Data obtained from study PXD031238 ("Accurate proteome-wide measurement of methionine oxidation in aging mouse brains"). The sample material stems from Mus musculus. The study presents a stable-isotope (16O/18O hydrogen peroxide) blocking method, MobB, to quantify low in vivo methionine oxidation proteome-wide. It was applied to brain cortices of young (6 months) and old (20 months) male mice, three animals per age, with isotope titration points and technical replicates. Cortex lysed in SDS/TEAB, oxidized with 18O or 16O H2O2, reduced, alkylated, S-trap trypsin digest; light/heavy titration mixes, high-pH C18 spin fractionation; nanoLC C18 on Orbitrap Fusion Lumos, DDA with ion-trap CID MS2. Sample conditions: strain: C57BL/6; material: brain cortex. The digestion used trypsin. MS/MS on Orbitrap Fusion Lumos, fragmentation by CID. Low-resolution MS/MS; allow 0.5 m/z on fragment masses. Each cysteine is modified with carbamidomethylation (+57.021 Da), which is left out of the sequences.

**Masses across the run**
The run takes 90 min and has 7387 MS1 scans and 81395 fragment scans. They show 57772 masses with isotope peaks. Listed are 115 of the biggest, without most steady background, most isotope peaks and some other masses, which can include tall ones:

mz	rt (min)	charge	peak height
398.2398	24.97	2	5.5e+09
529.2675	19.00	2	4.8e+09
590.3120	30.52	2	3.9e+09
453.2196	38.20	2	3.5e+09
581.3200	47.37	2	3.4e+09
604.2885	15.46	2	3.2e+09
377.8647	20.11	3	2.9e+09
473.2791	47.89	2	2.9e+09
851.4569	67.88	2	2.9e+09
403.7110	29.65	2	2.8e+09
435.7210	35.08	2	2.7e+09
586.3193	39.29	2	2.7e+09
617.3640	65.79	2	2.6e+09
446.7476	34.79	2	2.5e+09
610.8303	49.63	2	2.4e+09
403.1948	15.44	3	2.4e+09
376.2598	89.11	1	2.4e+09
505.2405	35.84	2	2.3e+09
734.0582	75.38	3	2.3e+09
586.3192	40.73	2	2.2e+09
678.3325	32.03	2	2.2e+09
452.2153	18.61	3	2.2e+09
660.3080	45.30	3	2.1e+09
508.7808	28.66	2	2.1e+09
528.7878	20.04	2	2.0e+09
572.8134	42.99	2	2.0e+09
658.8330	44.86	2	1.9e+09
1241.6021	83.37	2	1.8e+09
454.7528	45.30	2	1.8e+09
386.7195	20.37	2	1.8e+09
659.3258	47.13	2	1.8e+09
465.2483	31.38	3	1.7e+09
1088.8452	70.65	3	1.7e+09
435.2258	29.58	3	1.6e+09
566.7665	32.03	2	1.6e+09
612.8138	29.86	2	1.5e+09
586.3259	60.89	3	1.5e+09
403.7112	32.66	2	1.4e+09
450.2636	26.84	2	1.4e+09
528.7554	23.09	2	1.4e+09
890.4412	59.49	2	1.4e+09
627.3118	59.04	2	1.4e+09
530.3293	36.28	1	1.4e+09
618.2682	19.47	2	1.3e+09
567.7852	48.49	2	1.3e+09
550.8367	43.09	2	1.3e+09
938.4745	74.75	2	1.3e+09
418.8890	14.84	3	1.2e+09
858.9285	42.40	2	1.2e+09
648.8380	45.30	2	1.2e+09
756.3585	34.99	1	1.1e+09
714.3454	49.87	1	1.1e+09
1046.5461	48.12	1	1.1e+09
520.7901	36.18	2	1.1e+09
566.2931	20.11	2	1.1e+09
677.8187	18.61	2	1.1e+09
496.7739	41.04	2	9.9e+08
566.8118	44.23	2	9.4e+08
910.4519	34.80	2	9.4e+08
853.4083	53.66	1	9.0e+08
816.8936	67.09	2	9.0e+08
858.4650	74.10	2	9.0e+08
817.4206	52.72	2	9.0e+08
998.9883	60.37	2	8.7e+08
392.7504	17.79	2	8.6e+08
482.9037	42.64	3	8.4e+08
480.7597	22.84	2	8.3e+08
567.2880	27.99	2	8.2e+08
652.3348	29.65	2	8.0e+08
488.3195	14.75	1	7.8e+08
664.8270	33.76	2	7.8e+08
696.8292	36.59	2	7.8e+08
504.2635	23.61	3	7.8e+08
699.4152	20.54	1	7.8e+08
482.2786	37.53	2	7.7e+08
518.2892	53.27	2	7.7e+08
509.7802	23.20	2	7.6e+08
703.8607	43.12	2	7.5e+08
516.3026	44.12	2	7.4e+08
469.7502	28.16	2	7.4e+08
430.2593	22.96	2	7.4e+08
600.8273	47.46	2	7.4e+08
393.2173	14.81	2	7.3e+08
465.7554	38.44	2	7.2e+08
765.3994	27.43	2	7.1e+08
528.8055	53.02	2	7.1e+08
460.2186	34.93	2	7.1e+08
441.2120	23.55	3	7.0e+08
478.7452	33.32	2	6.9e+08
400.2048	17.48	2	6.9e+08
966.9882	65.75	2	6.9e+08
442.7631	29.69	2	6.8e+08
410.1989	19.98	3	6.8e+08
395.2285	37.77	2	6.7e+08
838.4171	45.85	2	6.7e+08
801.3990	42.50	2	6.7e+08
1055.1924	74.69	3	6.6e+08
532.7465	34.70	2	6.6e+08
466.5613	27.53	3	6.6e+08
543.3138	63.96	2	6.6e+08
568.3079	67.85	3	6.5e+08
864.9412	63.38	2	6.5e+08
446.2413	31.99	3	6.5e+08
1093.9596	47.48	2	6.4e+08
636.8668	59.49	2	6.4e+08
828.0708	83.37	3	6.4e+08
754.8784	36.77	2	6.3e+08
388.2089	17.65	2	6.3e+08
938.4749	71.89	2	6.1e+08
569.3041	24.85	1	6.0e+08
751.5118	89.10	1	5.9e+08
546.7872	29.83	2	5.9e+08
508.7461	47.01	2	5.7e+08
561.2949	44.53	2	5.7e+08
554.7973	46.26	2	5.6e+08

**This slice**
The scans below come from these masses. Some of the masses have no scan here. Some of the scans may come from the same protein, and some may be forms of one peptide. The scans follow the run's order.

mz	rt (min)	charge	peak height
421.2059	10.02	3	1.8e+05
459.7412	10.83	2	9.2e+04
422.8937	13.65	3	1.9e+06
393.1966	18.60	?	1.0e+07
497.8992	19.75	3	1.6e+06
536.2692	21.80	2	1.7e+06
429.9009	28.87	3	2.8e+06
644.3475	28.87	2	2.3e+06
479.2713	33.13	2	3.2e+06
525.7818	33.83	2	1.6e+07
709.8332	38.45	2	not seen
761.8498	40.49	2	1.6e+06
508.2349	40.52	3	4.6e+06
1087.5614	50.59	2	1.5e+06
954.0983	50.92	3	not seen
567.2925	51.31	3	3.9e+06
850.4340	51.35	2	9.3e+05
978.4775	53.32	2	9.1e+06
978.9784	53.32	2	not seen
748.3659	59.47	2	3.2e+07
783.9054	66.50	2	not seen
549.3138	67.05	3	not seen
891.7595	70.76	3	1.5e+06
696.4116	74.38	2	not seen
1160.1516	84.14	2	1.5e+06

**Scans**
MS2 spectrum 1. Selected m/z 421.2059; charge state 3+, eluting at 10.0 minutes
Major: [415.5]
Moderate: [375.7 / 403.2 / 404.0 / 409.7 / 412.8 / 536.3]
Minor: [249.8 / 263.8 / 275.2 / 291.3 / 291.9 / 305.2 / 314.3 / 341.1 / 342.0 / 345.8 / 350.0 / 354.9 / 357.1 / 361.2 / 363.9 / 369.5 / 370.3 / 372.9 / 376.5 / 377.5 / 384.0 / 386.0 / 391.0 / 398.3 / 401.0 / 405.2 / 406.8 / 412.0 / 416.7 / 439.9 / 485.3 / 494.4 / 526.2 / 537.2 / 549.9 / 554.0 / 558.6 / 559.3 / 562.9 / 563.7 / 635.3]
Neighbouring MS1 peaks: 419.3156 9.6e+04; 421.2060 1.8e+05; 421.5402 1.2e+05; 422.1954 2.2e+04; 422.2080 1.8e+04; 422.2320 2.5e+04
Peaks accounted for:
| m/z | ion |
|---|---|
| 536.3 | y5 |
| 635.3 | y6 |
| 562.9 | y11^2+ |
| 363.9 | b7^2+ |
| 415.5 | parent-18^3+ |
| 537.2 | y5 isotope |
Putative peptide: HHGGHTVSSSQK (99%)
Protein: Protein bassoon (Bsn, O88737)

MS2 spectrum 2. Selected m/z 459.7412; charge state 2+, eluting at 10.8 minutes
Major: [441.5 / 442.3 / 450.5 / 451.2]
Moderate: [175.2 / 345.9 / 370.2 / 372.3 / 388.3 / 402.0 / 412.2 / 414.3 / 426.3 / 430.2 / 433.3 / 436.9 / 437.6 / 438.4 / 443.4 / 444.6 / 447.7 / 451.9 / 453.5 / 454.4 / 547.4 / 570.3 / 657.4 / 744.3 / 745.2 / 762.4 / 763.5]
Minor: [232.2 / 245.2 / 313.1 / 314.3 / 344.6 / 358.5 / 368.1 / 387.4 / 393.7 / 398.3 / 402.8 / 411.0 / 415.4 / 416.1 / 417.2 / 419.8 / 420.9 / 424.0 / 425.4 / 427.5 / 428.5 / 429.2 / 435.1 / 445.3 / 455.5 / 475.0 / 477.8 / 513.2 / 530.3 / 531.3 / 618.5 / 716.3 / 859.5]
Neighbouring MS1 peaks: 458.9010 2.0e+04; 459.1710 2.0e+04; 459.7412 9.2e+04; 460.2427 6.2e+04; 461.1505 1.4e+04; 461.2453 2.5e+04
Peaks accounted for:
| m/z | ion |
|---|---|
| 175.2 | y1 |
| 547.4 | y5 |
| 618.5 | y6 |
| 762.4 | y8 |
| 372.3 | b4 |
| 570.3 | b6 |
| 657.4 | b7 |
| 744.3 | b8 |
| 245.2 | y2-17 |
| 530.3 | y5-17 |
| 745.2 | b8 isotope |
| 763.5 | y8 isotope |
Putative peptide: RGSAPTSSR (99%)
Protein: PHD finger protein 3 (Phf3, B2RQG2)

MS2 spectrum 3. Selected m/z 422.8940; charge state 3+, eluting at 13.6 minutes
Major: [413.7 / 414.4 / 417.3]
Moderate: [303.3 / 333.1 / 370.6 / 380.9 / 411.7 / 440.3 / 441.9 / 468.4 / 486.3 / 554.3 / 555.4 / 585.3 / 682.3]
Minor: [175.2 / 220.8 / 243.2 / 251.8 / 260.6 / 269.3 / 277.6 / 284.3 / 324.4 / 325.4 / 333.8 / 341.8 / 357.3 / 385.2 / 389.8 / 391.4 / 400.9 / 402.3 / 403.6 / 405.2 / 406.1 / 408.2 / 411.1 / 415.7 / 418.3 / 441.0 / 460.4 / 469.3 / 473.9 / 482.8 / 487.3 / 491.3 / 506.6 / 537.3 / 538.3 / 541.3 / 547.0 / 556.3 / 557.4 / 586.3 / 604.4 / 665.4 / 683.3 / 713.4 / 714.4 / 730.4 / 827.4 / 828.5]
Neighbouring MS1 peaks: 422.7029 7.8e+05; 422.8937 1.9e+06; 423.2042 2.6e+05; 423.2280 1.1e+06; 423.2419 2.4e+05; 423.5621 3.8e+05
Peaks accounted for:
| m/z | ion |
|---|---|
| 175.2 | y1 |
| 303.3 | y2 |
| 440.3 | y3 |
| 220.8 | y3^2+ |
| 554.3 | y4 |
| 682.3 | y5 |
| 341.8 | y5^2+ |
| 441.9 | y7^2+ |
| 385.2 | b3 |
| 486.3 | b4 |
| 585.3 | b5 |
| 713.4 | b6 |
| 827.4 | b7 |
| 413.7 | b7^2+ |
| 482.8 | b8^2+ |
| 665.4 | y5-17 |
| 333.1 | y5-17^2+ or y5-18^2+ |
| 417.3 | parent-18^3+ |
| 487.3 | b4 isotope |
| 586.3 | b5 isotope |
| 683.3 | y5 isotope |
| 714.4 | b6 isotope |
| 828.5 | b7 isotope |
Putative peptide: RVETVQNHQR (99%)
Protein: Intraflagellar transport protein 81 homolog (Ift81, O35594)

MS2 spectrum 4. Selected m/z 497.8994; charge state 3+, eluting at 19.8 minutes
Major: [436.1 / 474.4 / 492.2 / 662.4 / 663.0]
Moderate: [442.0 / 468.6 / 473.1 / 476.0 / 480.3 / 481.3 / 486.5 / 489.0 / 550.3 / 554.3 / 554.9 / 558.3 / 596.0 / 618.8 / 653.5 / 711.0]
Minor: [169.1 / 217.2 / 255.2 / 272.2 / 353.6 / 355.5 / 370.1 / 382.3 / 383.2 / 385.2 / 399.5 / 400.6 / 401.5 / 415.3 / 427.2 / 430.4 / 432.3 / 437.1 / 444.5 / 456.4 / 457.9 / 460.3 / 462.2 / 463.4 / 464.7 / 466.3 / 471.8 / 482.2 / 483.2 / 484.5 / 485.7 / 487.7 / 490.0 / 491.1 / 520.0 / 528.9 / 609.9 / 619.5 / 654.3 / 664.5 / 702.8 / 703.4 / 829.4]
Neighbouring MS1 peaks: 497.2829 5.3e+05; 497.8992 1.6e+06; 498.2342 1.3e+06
Peaks accounted for:
| m/z | ion |
|---|---|
| 436.1 | y4 |
| 550.3 | y5 |
| 663.0 | y6 |
| 473.1 | y9^2+ |
| 554.3 | y10^2+ |
| 662.4 | y12^2+ |
| 711.0 | y13^2+ |
| 474.4 | y13^3+ |
| 169.1 | b2 |
| 653.5 | y12-18^2+ |
| 492.2 | parent-18^3+ |
| 437.1 | y4 isotope |
Putative peptide: APSEYGSHLNSSSR (99%)
Protein: Isoform 2 of Leucine-rich repeat flightless-interacting protein 1 (Lrrfip1, Q3UZ39-2) (or a close relative)

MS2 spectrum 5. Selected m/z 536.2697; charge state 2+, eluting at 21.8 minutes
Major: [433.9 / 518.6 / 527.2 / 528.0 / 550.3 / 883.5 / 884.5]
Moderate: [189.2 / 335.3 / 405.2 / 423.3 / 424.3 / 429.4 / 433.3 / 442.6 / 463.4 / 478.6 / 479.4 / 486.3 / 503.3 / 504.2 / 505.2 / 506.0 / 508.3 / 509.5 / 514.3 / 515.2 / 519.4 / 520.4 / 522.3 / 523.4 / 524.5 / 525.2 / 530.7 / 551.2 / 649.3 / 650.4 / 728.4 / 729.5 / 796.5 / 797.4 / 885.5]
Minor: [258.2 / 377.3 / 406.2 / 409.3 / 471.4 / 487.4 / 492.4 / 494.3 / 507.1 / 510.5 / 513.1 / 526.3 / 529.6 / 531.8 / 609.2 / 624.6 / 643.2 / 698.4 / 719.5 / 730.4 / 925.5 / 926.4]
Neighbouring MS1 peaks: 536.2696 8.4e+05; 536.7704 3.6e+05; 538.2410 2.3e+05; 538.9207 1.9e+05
Peaks accounted for:
| m/z | ion |
|---|---|
| 335.3 | y3 |
| 463.4 | y4 |
| 550.3 | y5 |
| 649.3 | y6 |
| 796.5 | y7 |
| 883.5 | y8 |
| 189.2 | b2 |
| 423.3 | b4 |
| 522.3 | b5 |
| 609.2 | b6 |
| 925.5 | b9 |
| 433.3 | y8-18^2+ |
| 258.2 | b3-18 |
| 405.2 | b4-18 |
| 504.2 | b5-18 |
| 719.5 | b7-18 |
| 494.3 | a5 |
| 527.2 | parent-18^2+ |
| 551.2 | y5 isotope |
| 650.4 | y6 isotope |
| 797.4 | y7 isotope |
Putative peptide: TSSFVSQSTK (99%)
Protein: Polyglutamylase complex subunit TTLL1 (Ttll1, Q91V51)

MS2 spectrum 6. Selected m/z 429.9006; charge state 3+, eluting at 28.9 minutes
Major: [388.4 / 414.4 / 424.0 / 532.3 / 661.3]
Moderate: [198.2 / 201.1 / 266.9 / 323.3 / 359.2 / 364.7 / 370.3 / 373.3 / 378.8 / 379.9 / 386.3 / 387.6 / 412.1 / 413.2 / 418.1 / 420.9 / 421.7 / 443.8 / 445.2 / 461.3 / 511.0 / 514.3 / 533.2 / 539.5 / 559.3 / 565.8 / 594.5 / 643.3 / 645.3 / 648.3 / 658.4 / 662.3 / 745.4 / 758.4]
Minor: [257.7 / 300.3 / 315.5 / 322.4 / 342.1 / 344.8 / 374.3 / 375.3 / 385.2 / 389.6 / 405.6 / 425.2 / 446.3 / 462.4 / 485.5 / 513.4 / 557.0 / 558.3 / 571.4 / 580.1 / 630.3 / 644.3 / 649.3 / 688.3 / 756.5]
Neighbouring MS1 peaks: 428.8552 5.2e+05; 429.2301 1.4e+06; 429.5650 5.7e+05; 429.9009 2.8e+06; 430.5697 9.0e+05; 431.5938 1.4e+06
Peaks accounted for:
| m/z | ion |
|---|---|
| 461.3 | y4 |
| 532.3 | y5 |
| 645.3 | y6 |
| 323.3 | y6^2+ |
| 387.6 | y7^2+ |
| 385.2 | b4 |
| 514.3 | b5 |
| 643.3 | b6 |
| 414.4 | b8^2+ |
| 378.8 | b7^2+ or y7-18^2+ |
| 424.0 | parent-18^3+ |
| 462.4 | y4 isotope |
| 533.2 | y5 isotope |
| 644.3 | b6 isotope |
Putative peptide: KANAEELASNLK (99%)
Protein: ATP-dependent RNA helicase DDX42 (Ddx42, Q810A7)

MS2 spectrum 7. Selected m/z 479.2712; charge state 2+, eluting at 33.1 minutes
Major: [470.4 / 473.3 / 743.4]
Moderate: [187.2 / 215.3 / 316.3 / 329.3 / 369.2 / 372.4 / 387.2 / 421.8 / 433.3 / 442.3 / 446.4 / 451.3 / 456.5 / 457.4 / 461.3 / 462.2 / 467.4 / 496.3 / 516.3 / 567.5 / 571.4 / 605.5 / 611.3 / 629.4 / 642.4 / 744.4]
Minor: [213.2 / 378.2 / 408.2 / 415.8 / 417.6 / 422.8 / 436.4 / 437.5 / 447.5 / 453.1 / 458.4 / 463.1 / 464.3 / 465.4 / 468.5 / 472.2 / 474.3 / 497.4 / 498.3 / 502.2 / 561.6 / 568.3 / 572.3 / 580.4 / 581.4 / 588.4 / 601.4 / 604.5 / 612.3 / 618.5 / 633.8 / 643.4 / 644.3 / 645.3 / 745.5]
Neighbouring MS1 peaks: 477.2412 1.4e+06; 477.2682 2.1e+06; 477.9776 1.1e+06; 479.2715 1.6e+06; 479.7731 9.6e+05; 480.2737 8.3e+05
Peaks accounted for:
| m/z | ion |
|---|---|
| 329.3 | y3 |
| 442.3 | y4 |
| 571.4 | y5 |
| 642.4 | y6 |
| 743.4 | y7 |
| 372.4 | y7^2+ |
| 215.3 | b2 |
| 316.3 | b3 |
| 387.2 | b4 |
| 516.3 | b5 |
| 629.4 | b6 |
| 369.2 | b4-18 |
| 187.2 | a2 |
| 470.4 | parent-18^2+ |
| 572.3 | y5 isotope |
| 643.4 | y6 isotope |
| 744.4 | y7 isotope |
Putative peptide: TITAEIPGR (99%)
Protein: Protein ARK2N (Ark2n, Q8BH50)

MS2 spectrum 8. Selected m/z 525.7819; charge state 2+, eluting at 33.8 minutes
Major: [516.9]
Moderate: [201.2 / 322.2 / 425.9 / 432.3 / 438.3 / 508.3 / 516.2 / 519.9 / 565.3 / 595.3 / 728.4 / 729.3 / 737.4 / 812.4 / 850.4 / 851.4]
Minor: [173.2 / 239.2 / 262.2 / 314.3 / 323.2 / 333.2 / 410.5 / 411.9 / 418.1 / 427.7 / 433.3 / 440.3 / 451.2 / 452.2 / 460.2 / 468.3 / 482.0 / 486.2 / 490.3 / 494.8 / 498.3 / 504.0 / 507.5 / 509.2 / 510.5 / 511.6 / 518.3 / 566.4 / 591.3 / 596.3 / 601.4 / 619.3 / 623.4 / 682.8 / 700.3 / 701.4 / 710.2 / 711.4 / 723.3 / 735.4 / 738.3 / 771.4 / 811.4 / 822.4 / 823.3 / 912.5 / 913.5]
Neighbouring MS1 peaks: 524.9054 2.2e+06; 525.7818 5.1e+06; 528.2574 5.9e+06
Peaks accounted for:
| m/z | ion |
|---|---|
| 460.2 | y4 |
| 623.4 | y5 |
| 737.4 | y6 |
| 850.4 | y7 |
| 425.9 | y7^2+ |
| 201.2 | b2 |
| 314.3 | b3 |
| 591.3 | b5 |
| 173.2 | a2 |
| 516.9 | parent-18^2+ |
| 738.3 | y6 isotope |
| 851.4 | y7 isotope |
Putative peptide: TVINYDVAR (70%); else EVGGLYVASR (5%)
Protein: ATP-dependent RNA helicase DDX42 (Ddx42, Q810A7), if the peptide is right

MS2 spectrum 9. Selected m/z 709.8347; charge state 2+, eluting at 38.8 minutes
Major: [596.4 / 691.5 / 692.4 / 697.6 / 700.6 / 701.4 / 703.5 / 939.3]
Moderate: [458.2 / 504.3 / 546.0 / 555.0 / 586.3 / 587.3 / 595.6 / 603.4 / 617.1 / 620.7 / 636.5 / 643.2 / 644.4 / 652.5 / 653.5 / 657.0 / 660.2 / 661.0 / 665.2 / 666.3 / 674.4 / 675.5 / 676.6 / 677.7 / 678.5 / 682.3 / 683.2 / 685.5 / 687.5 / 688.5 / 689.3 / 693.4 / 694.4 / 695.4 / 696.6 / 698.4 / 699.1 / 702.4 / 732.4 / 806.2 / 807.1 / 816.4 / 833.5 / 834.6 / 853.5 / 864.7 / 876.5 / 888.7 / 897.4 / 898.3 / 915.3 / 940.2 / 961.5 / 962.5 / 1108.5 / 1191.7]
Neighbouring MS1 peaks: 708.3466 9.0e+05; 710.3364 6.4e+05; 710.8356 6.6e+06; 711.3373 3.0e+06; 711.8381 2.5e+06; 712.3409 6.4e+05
Peaks accounted for:
| m/z | ion |
|---|---|
| 504.3 | y4 |
| 603.4 | y5 |
| 732.4 | y6 |
| 833.5 | y7 |
| 961.5 | y8 |
| 1108.5 | y9 |
| 555.0 | y9^2+ |
| 636.5 | y10^2+ |
| 458.2 | b3 |
| 915.3 | b7 |
| 897.4 | b7-18 |
| 700.6 | parent-18^2+ |
| 834.6 | y7 isotope |
| 962.5 | y8 isotope |
Putative peptide: FYM(+15.99)QTEVSELR (99%)
Protein: Apoptosis-inducing factor 3 (Aifm3, Q3TY86)

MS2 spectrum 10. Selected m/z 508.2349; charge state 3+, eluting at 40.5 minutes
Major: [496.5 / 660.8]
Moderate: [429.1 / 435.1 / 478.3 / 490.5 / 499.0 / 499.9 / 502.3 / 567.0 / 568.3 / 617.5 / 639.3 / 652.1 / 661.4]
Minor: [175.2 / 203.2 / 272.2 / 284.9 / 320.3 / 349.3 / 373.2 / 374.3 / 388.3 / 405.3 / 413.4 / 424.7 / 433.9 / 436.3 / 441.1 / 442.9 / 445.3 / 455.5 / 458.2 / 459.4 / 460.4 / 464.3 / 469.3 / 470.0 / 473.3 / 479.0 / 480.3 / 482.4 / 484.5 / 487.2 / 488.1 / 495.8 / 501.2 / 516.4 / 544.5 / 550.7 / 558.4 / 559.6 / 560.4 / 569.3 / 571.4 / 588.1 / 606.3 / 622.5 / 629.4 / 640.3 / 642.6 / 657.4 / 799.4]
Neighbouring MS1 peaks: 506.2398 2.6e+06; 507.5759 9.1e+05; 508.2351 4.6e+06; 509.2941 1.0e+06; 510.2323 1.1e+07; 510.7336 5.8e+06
Peaks accounted for:
| m/z | ion |
|---|---|
| 405.3 | y3 |
| 568.3 | y4 |
| 639.3 | y5 |
| 567.0 | y9^2+ |
| 617.5 | y10^2+ |
| 660.8 | y11^2+ |
| 442.9 | b8^2+ |
| 478.3 | b9^2+ |
| 435.1 | y11-18^3+ |
| 502.3 | parent-18^3+ |
| 569.3 | y4 isotope |
| 640.3 | y5 isotope |
Putative peptide: DSSTGHLWAYTER (99%)
Protein: Vacuolar protein sorting-associated protein 18 homolog (Vps18, Q8R307)

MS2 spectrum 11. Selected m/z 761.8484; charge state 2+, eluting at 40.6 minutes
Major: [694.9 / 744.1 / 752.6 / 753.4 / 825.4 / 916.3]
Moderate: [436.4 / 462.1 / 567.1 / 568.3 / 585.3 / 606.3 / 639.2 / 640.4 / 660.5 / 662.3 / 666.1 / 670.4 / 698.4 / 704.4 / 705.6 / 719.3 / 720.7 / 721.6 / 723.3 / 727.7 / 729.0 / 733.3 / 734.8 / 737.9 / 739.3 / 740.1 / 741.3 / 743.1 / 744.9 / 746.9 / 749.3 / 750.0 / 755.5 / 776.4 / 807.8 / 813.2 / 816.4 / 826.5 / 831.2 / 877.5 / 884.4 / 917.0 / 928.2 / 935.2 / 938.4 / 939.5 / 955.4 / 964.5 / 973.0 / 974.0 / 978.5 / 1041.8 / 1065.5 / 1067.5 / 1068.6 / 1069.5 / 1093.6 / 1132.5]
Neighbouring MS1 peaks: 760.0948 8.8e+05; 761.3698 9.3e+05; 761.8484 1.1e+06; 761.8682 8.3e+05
Peaks accounted for:
| m/z | ion |
|---|---|
| 568.3 | y4 |
| 639.2 | y5 |
| 825.4 | y6 |
| 938.4 | y7 |
| 1132.5 | y9 |
| 704.4 | y12^2+ |
| 585.3 | b6 |
| 698.4 | b7 |
| 884.4 | b8 |
| 955.4 | b9 |
| 752.6 | parent-18^2+ |
| 640.4 | y5 isotope |
| 826.5 | y6 isotope |
| 939.5 | y7 isotope |
Putative peptide: DSSTGHLWAYTER (99%)
Protein: Vacuolar protein sorting-associated protein 18 homolog (Vps18, Q8R307)

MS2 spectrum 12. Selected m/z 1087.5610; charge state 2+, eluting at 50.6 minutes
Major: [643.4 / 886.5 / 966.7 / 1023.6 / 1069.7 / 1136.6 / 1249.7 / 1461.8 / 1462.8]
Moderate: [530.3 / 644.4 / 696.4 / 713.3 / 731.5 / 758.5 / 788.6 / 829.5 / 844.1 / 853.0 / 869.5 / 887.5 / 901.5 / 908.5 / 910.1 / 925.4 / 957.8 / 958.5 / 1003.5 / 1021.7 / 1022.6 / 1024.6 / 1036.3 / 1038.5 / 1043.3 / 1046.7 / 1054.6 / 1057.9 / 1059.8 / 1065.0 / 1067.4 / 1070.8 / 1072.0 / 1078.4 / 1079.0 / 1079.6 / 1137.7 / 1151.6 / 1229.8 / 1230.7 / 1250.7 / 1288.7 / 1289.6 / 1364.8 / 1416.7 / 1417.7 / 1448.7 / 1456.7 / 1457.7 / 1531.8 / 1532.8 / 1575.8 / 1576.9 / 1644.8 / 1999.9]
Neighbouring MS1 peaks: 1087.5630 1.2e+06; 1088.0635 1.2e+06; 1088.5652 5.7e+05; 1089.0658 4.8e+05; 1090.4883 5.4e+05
Peaks accounted for:
| m/z | ion |
|---|---|
| 530.3 | y4 |
| 643.4 | y5 |
| 758.5 | y6 |
| 886.5 | y7 |
| 1023.6 | y8 |
| 1136.6 | y9 |
| 1249.7 | y10 |
| 1364.8 | y11 |
| 1461.8 | y12 |
| 731.5 | y12^2+ |
| 1575.8 | y13 |
| 788.6 | y13^2+ |
| 853.0 | y14^2+ |
| 910.1 | y15^2+ |
| 966.7 | y16^2+ |
| 713.3 | b6 |
| 925.4 | b8 |
| 1038.5 | b9 |
| 1151.6 | b10 |
| 1288.7 | b11 |
| 1416.7 | b12 |
| 1531.8 | b13 |
| 1644.8 | b14 |
| 1999.9 | b17 |
| 869.5 | y7-17 |
| 844.1 | y14-18^2+ |
| 696.4 | b6-17 |
| 908.5 | b8-17 |
| 1078.4 | parent-18^2+ |
| 644.4 | y5 isotope |
| 887.5 | y7 isotope |
| 1024.6 | y8 isotope |
| 1137.7 | y9 isotope |
| 1250.7 | y10 isotope |
| 1289.6 | b11 isotope |
| 1417.7 | b12 isotope |
| 1462.8 | y12 isotope |
| 1532.8 | b13 isotope |
| 1576.9 | y13 isotope |
Putative peptide: LELNENPDILHQDIQQVR (99%)
Protein: Clavesin-1 (Clvs1, Q9D4C9)

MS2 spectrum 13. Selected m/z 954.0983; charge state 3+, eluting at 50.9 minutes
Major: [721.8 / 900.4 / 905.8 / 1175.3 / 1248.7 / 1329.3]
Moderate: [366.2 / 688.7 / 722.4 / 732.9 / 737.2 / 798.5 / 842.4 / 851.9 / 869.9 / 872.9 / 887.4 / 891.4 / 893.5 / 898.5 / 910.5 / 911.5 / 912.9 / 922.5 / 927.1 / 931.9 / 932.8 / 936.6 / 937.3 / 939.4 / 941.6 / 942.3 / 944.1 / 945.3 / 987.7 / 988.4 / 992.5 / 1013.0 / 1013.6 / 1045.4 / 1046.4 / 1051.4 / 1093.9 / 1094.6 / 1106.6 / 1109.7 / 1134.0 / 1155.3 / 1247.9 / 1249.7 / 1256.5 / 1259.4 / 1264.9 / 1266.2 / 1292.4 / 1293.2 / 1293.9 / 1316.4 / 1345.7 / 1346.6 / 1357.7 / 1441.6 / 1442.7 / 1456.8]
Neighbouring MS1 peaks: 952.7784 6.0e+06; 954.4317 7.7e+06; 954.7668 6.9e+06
Peaks accounted for: no assignments
Putative peptide: no reliable match

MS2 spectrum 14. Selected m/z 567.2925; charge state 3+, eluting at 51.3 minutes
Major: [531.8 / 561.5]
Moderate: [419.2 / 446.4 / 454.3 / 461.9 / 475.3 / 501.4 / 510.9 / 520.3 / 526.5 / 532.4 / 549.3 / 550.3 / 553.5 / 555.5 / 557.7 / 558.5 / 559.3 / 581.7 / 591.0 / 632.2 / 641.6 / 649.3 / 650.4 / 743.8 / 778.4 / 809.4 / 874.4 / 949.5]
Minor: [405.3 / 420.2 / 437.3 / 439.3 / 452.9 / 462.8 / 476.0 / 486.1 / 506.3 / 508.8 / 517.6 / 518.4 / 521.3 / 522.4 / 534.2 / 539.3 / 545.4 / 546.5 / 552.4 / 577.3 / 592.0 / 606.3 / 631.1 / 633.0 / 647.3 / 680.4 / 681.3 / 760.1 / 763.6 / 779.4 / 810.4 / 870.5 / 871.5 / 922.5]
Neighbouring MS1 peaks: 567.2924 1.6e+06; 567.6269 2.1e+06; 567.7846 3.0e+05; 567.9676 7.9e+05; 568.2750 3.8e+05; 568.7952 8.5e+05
Peaks accounted for:
| m/z | ion |
|---|---|
| 419.2 | y3 |
| 520.3 | y4 |
| 649.3 | y5 |
| 778.4 | y6 |
| 446.4 | y7^2+ |
| 680.4 | b7 |
| 809.4 | b8 |
| 922.5 | b9 |
| 461.9 | b9^2+ |
| 526.5 | b10^2+ |
| 591.0 | b11^2+ |
| 641.6 | b12^2+ |
| 874.4 | y7-17 |
| 632.2 | y5-17 or b12-18^2+ |
| 561.5 | parent-18^3+ |
| 420.2 | y3 isotope |
| 521.3 | y4 isotope |
| 650.4 | y5 isotope |
| 779.4 | y6 isotope |
| 810.4 | b8 isotope |
Putative peptide: AHSVSVVELEETPFR (99%)
Protein: Apoptosis-inducing factor 3 (Aifm3, Q3TY86)

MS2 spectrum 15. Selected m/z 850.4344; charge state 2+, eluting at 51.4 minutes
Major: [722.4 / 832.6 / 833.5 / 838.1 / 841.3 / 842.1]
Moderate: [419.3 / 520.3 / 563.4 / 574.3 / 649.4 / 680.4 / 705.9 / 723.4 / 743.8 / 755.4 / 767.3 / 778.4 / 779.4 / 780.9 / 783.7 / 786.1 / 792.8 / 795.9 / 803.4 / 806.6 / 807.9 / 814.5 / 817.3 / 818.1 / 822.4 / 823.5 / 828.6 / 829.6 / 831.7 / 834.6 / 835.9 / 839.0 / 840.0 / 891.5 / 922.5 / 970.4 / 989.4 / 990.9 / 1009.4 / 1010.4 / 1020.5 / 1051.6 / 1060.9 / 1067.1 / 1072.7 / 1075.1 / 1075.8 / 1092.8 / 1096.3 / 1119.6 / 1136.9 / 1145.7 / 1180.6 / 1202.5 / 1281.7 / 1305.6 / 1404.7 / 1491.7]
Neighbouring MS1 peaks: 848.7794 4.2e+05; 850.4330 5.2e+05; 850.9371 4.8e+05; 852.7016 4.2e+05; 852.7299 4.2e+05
Same neutral mass as scan 14, in a different charge state and at about the same time. The peaks in common include scan 14's b7, b9, y3, y4, y5 and y6.
Peaks accounted for:
| m/z | ion |
|---|---|
| 419.3 | y3 |
| 520.3 | y4 |
| 649.4 | y5 |
| 778.4 | y6 |
| 891.5 | y7 |
| 1020.5 | y8 |
| 1119.6 | y9 |
| 1305.6 | y11 |
| 1404.7 | y12 |
| 1491.7 | y13 |
| 680.4 | b7 |
| 922.5 | b9 |
| 1051.6 | b10 |
| 1180.6 | b11 |
| 1281.7 | b12 |
| 563.4 | b6-18 |
| 841.3 | parent-18^2+ |
| 779.4 | y6 isotope |
Putative peptide: AHSVSVVELEETPFR (99%)
Protein: Apoptosis-inducing factor 3 (Aifm3, Q3TY86)

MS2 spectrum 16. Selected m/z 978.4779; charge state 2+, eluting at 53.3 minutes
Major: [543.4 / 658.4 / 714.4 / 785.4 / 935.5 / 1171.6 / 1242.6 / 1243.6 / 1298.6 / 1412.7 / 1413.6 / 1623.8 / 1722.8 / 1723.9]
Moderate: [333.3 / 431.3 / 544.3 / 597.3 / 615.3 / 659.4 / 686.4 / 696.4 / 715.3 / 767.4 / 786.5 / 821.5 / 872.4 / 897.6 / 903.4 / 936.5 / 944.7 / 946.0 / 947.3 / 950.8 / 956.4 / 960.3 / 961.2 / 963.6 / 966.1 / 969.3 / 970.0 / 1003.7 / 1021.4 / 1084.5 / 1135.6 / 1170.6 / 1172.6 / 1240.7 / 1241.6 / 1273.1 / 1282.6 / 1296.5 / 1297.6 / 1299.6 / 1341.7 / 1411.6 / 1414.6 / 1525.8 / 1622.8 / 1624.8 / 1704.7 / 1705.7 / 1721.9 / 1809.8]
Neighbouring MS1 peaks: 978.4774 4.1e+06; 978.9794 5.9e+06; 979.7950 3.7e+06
Peaks accounted for:
| m/z | ion |
|---|---|
| 333.3 | y3 |
| 543.4 | y5 |
| 658.4 | y6 |
| 821.5 | y7 |
| 1170.6 | y10 |
| 1241.6 | y11 |
| 1411.6 | y13 |
| 1623.8 | y15 |
| 431.3 | b4 |
| 615.3 | b6 |
| 714.4 | b7 |
| 785.4 | b8 |
| 872.4 | b9 |
| 1297.6 | b12 |
| 1412.7 | b13 |
| 1622.8 | b15 |
| 1721.9 | b16 |
| 597.3 | b6-18 |
| 696.4 | b7-18 |
| 767.4 | b8-18 |
| 1704.7 | b16-17 |
| 686.4 | a7 |
| 969.3 | parent-18^2+ |
| 659.4 | y6 isotope |
| 715.3 | b7 isotope |
| 786.5 | b8 isotope |
| 1624.8 | y15 isotope |
| 1705.7 | b16-17 isotope |
Putative peptide: SDEVIAVASM(+15.99)N(+0.98)YDPIVSK selected as M+1 (90%)
Protein: Apoptosis-inducing factor 3 (Aifm3, Q3TY86)

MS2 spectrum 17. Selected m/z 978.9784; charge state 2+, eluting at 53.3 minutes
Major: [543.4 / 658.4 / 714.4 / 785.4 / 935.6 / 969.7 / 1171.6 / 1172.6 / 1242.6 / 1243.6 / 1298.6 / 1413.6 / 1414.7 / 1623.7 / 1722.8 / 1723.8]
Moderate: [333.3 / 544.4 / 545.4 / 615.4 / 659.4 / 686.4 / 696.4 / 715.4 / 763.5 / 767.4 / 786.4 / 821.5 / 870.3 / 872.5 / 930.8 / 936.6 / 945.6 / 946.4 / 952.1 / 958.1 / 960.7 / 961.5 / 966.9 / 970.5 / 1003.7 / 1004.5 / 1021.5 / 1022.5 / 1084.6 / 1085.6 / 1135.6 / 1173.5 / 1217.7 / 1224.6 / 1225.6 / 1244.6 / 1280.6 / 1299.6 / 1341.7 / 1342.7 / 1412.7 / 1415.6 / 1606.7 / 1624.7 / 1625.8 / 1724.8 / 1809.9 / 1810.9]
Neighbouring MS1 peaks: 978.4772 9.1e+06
Peaks accounted for:
| m/z | ion |
|---|---|
| 333.3 | y3 |
| 543.4 | y5 |
| 658.4 | y6 |
| 821.5 | y7 |
| 1623.7 | y15 |
| 615.4 | b6 |
| 714.4 | b7 |
| 785.4 | b8 |
| 872.5 | b9 |
| 1412.7 | b13 |
| 1224.6 | y11-17 |
| 1606.7 | y15-17 |
| 696.4 | b7-18 |
| 767.4 | b8-18 |
| 1280.6 | b12-17 |
| 686.4 | a7 |
| 659.4 | y6 isotope |
| 715.4 | b7 isotope |
| 786.4 | b8 isotope |
| 1624.7 | y15 isotope |
Putative peptide: SDEVIAVASM(+15.99)N(+0.98)YDPIVSK selected as M+2 (70%); else SDEVIAVASM(+15.99)NYDPIVSK selected as M+3 (20%)
Protein: Apoptosis-inducing factor 3 (Aifm3, Q3TY86)

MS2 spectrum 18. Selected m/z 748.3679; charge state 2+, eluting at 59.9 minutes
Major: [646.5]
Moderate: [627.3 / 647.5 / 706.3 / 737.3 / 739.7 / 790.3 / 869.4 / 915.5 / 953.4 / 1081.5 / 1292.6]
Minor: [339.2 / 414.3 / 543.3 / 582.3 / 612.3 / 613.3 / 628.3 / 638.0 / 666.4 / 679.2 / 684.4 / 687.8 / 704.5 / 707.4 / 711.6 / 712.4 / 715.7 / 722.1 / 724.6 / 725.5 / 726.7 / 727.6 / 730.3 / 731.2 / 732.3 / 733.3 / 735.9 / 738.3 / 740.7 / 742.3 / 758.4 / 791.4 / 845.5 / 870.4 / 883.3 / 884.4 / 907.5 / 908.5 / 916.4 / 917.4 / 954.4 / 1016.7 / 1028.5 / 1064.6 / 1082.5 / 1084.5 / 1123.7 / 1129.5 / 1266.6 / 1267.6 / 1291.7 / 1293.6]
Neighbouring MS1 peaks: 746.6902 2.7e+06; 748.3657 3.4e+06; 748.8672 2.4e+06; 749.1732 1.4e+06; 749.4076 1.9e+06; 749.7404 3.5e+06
Peaks accounted for:
| m/z | ion |
|---|---|
| 627.3 | y5 |
| 790.3 | y6 |
| 953.4 | y7 |
| 1081.5 | y8 |
| 1291.7 | y10 |
| 646.5 | y10^2+ |
| 543.3 | b5 |
| 706.3 | b6 |
| 869.4 | b7 |
| 1129.5 | b9 |
| 1292.6 | b10 |
| 739.7 | parent-18^2+ |
| 628.3 | y5 isotope |
| 707.4 | b6 isotope |
| 791.4 | y6 isotope |
| 870.4 | b7 isotope |
| 954.4 | y7 isotope |
| 1082.5 | y8 isotope |
| 1293.6 | b10 isotope |
Putative peptide: GFPLQYYPYYGK (99%)
Protein: Sodium/potassium-transporting ATPase subunit beta-1 (Atp1b1, P14094)

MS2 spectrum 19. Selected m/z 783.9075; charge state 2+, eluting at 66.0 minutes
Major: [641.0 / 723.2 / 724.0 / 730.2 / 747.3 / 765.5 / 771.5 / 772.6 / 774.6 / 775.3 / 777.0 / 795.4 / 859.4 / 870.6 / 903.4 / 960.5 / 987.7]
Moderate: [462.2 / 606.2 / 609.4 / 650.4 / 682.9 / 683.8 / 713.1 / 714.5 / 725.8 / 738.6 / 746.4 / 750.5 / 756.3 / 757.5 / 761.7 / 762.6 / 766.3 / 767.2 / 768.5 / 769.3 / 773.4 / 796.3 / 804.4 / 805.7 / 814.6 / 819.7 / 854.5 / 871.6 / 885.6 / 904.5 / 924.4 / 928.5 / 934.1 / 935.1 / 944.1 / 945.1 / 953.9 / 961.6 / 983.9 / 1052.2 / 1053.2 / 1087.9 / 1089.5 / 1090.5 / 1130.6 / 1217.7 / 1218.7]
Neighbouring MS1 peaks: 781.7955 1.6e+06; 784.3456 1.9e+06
Peaks accounted for:
| m/z | ion |
|---|---|
| 746.4 | y6 |
| 859.4 | y7 |
| 960.5 | y8 |
| 1130.6 | y10 |
| 1217.7 | y11 |
| 609.4 | y11^2+ |
| 682.9 | y12^2+ |
| 606.2 | b6 |
| 774.6 | parent-18^2+ |
| 961.6 | y8 isotope |
| 1218.7 | y11 isotope |
Putative peptide: NSFSGLTIEEIVEK selected as M+1 (70%)
Protein: E3 ubiquitin-protein ligase TTC3 (Ttc3, O88196), if the peptide is right

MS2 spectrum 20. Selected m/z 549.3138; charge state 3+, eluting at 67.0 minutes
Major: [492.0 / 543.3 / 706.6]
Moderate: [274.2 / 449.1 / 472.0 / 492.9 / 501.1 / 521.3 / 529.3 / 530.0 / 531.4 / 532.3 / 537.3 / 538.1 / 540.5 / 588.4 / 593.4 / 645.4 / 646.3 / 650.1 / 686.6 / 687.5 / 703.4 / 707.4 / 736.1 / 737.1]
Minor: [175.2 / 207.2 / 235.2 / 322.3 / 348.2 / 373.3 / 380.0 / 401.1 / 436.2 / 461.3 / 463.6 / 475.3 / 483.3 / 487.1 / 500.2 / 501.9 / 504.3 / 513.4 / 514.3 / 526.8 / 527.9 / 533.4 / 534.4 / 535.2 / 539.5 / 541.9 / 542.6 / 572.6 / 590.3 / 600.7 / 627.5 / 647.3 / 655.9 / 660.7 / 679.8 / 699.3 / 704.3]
Peaks accounted for:
| m/z | ion |
|---|---|
| 175.2 | y1 |
| 274.2 | y2 |
| 373.3 | y3 |
| 645.4 | y6 |
| 472.0 | y9^2+ |
| 483.3 | y4-18 |
| 646.3 | y6 isotope |
Putative peptide: M(+15.99)VLLDLPSIGSQVVR selected as M+3 (70%)
Protein: Vacuolar protein sorting-associated protein 53 homolog (Vps53, Q8CCB4), if the peptide is right

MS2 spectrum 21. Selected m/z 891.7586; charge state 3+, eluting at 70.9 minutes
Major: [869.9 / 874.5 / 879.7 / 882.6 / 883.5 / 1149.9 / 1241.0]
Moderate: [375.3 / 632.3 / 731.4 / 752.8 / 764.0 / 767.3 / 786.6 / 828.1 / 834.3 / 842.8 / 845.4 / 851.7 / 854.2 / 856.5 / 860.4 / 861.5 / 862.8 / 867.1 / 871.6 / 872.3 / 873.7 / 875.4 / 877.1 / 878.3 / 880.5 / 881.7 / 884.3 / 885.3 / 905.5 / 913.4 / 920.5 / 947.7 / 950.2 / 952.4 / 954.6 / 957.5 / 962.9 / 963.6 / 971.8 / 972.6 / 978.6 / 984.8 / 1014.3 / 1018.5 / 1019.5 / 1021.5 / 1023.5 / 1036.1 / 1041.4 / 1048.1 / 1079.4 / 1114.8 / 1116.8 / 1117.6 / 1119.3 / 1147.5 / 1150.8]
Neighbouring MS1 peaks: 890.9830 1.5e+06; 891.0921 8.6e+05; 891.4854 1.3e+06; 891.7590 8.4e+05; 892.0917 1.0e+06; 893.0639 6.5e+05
Peaks accounted for:
| m/z | ion |
|---|---|
| 375.3 | y3 |
| 632.3 | y6 |
| 731.4 | y7 |
| 883.5 | y17^2+ |
| 954.6 | y19^2+ |
| 834.3 | b8 |
| 905.5 | b9 |
| 1018.5 | b10 |
| 1147.5 | b11 |
| 874.5 | y17-18^2+ |
Putative peptide: YGISNLDAAIEGASDDM(+15.99)TVVDAASLR selected as M+3 (90%)
Protein: Mitochondrial fission factor (Mff, Q6PCP5)

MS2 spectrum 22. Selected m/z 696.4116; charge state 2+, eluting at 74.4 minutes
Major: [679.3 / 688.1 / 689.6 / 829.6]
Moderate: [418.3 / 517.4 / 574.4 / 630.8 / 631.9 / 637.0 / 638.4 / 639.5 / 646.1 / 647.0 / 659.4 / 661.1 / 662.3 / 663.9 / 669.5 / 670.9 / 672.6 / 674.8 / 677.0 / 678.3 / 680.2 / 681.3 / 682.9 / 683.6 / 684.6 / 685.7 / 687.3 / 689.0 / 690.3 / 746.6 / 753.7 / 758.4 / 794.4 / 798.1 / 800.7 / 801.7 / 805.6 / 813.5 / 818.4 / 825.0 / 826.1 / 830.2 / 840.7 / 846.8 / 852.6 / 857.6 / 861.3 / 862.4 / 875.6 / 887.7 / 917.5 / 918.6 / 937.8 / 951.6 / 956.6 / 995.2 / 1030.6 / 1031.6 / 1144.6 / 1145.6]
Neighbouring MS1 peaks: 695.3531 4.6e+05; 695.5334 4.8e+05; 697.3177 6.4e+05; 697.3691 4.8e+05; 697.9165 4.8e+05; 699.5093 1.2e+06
Peaks accounted for:
| m/z | ion |
|---|---|
| 418.3 | y4 |
| 517.4 | y5 |
| 818.4 | y8 |
| 917.5 | y9 |
| 1030.6 | y10 |
| 646.1 | y12^2+ |
| 574.4 | b5 |
| 689.6 | b6 |
| 875.6 | b8 |
| 1031.6 | b10 |
| 1144.6 | b11 |
| 758.4 | b7-18 |
| 956.6 | b9-18 |
| 918.6 | y9 isotope |
| 1145.6 | b11 isotope |
Putative peptide: TFLLVDSVVGITK (99%)
Protein: GTP-binding protein 8 (Gtpbp8, Q9CY28)

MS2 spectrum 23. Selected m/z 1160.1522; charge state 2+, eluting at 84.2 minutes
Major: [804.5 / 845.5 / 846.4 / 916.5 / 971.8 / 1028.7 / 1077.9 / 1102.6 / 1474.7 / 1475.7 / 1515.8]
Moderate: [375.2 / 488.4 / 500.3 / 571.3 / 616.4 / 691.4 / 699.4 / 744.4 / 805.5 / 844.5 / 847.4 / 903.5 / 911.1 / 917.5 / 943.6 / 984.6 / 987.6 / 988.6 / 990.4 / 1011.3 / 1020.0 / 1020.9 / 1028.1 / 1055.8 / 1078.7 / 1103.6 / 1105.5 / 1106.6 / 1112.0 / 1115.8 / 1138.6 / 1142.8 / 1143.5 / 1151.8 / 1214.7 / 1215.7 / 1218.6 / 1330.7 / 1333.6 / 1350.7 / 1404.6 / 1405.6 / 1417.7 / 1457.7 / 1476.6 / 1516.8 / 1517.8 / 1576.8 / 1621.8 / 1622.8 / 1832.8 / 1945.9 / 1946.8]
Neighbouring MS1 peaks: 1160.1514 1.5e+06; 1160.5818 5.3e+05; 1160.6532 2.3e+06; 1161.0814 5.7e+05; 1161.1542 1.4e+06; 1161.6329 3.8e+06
Peaks accounted for:
| m/z | ion |
|---|---|
| 1105.5 | y11 |
| 1515.8 | y15 |
| 691.4 | b7 |
| 804.5 | b8 |
| 1115.8 | b11 |
| 1214.7 | b12 |
| 805.5 | b8 isotope |
| 1106.6 | y11 isotope |
| 1516.8 | y15 isotope |
Putative peptide: LPPNVVAIPDVVQAATGADILVF (40%); else PLPNVVAIPDVVQAATGADILVF (5%)
Protein: Glycerol-3-phosphate dehydrogenase [NAD(+)], cytoplasmic (Gpd1, P13707), if the peptide is right

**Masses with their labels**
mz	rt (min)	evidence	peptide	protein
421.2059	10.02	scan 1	HHGGHTVSSSQK	Bsn
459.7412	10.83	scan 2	RGSAPTSSR	Phf3
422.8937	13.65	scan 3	RVETVQNHQR	Ift81
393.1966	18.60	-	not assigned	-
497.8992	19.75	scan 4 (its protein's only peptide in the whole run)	APSEYGSHLNSSSR	Lrrfip1 (or a close relative) (rests on one peptide)
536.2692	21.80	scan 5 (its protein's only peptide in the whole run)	TSSFVSQSTK	Ttll1 (rests on one peptide)
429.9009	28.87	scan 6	KANAEELASNLK	Ddx42
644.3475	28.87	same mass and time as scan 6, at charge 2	KANAEELASNLK	Ddx42
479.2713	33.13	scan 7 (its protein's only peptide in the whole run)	TITAEIPGR	Ark2n (rests on one peptide)
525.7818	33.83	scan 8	TVINYDVAR (uncertain)	Ddx42, if the peptide is right
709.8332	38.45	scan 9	FYM(+15.99)QTEVSELR	Aifm3
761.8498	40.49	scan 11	DSSTGHLWAYTER	Vps18
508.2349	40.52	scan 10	DSSTGHLWAYTER	Vps18
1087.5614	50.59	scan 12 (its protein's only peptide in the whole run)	LELNENPDILHQDIQQVR	Clvs1 (rests on one peptide)
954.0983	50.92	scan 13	not assigned	-
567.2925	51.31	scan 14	AHSVSVVELEETPFR	Aifm3
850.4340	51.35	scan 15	AHSVSVVELEETPFR	Aifm3
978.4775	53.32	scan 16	SDEVIAVASM(+15.99)N(+0.98)YDPIVSK selected as M+1	Aifm3
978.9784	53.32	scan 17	SDEVIAVASM(+15.99)N(+0.98)YDPIVSK selected as M+2 (uncertain)	Aifm3
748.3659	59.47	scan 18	GFPLQYYPYYGK	Atp1b1
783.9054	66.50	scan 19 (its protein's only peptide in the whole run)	NSFSGLTIEEIVEK selected as M+1 (uncertain)	Ttc3, if the peptide is right (rests on one peptide)
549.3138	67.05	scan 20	M(+15.99)VLLDLPSIGSQVVR selected as M+3 (uncertain)	Vps53, if the peptide is right
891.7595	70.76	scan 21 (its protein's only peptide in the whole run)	YGISNLDAAIEGASDDM(+15.99)TVVDAASLR selected as M+3	Mff (rests on one peptide)
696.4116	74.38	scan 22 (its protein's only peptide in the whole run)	TFLLVDSVVGITK	Gtpbp8 (rests on one peptide)
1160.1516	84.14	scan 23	LPPNVVAIPDVVQAATGADILVF (only a guess)	Gpd1, if the peptide is right

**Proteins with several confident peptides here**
- Scans 9, 14, 15, 16 and 17: 3 peptides of Apoptosis-inducing factor 3 (Aifm3, Q3TY86). These scans cover residues 355-369, 391-401 and 552-569 of its 605 residues.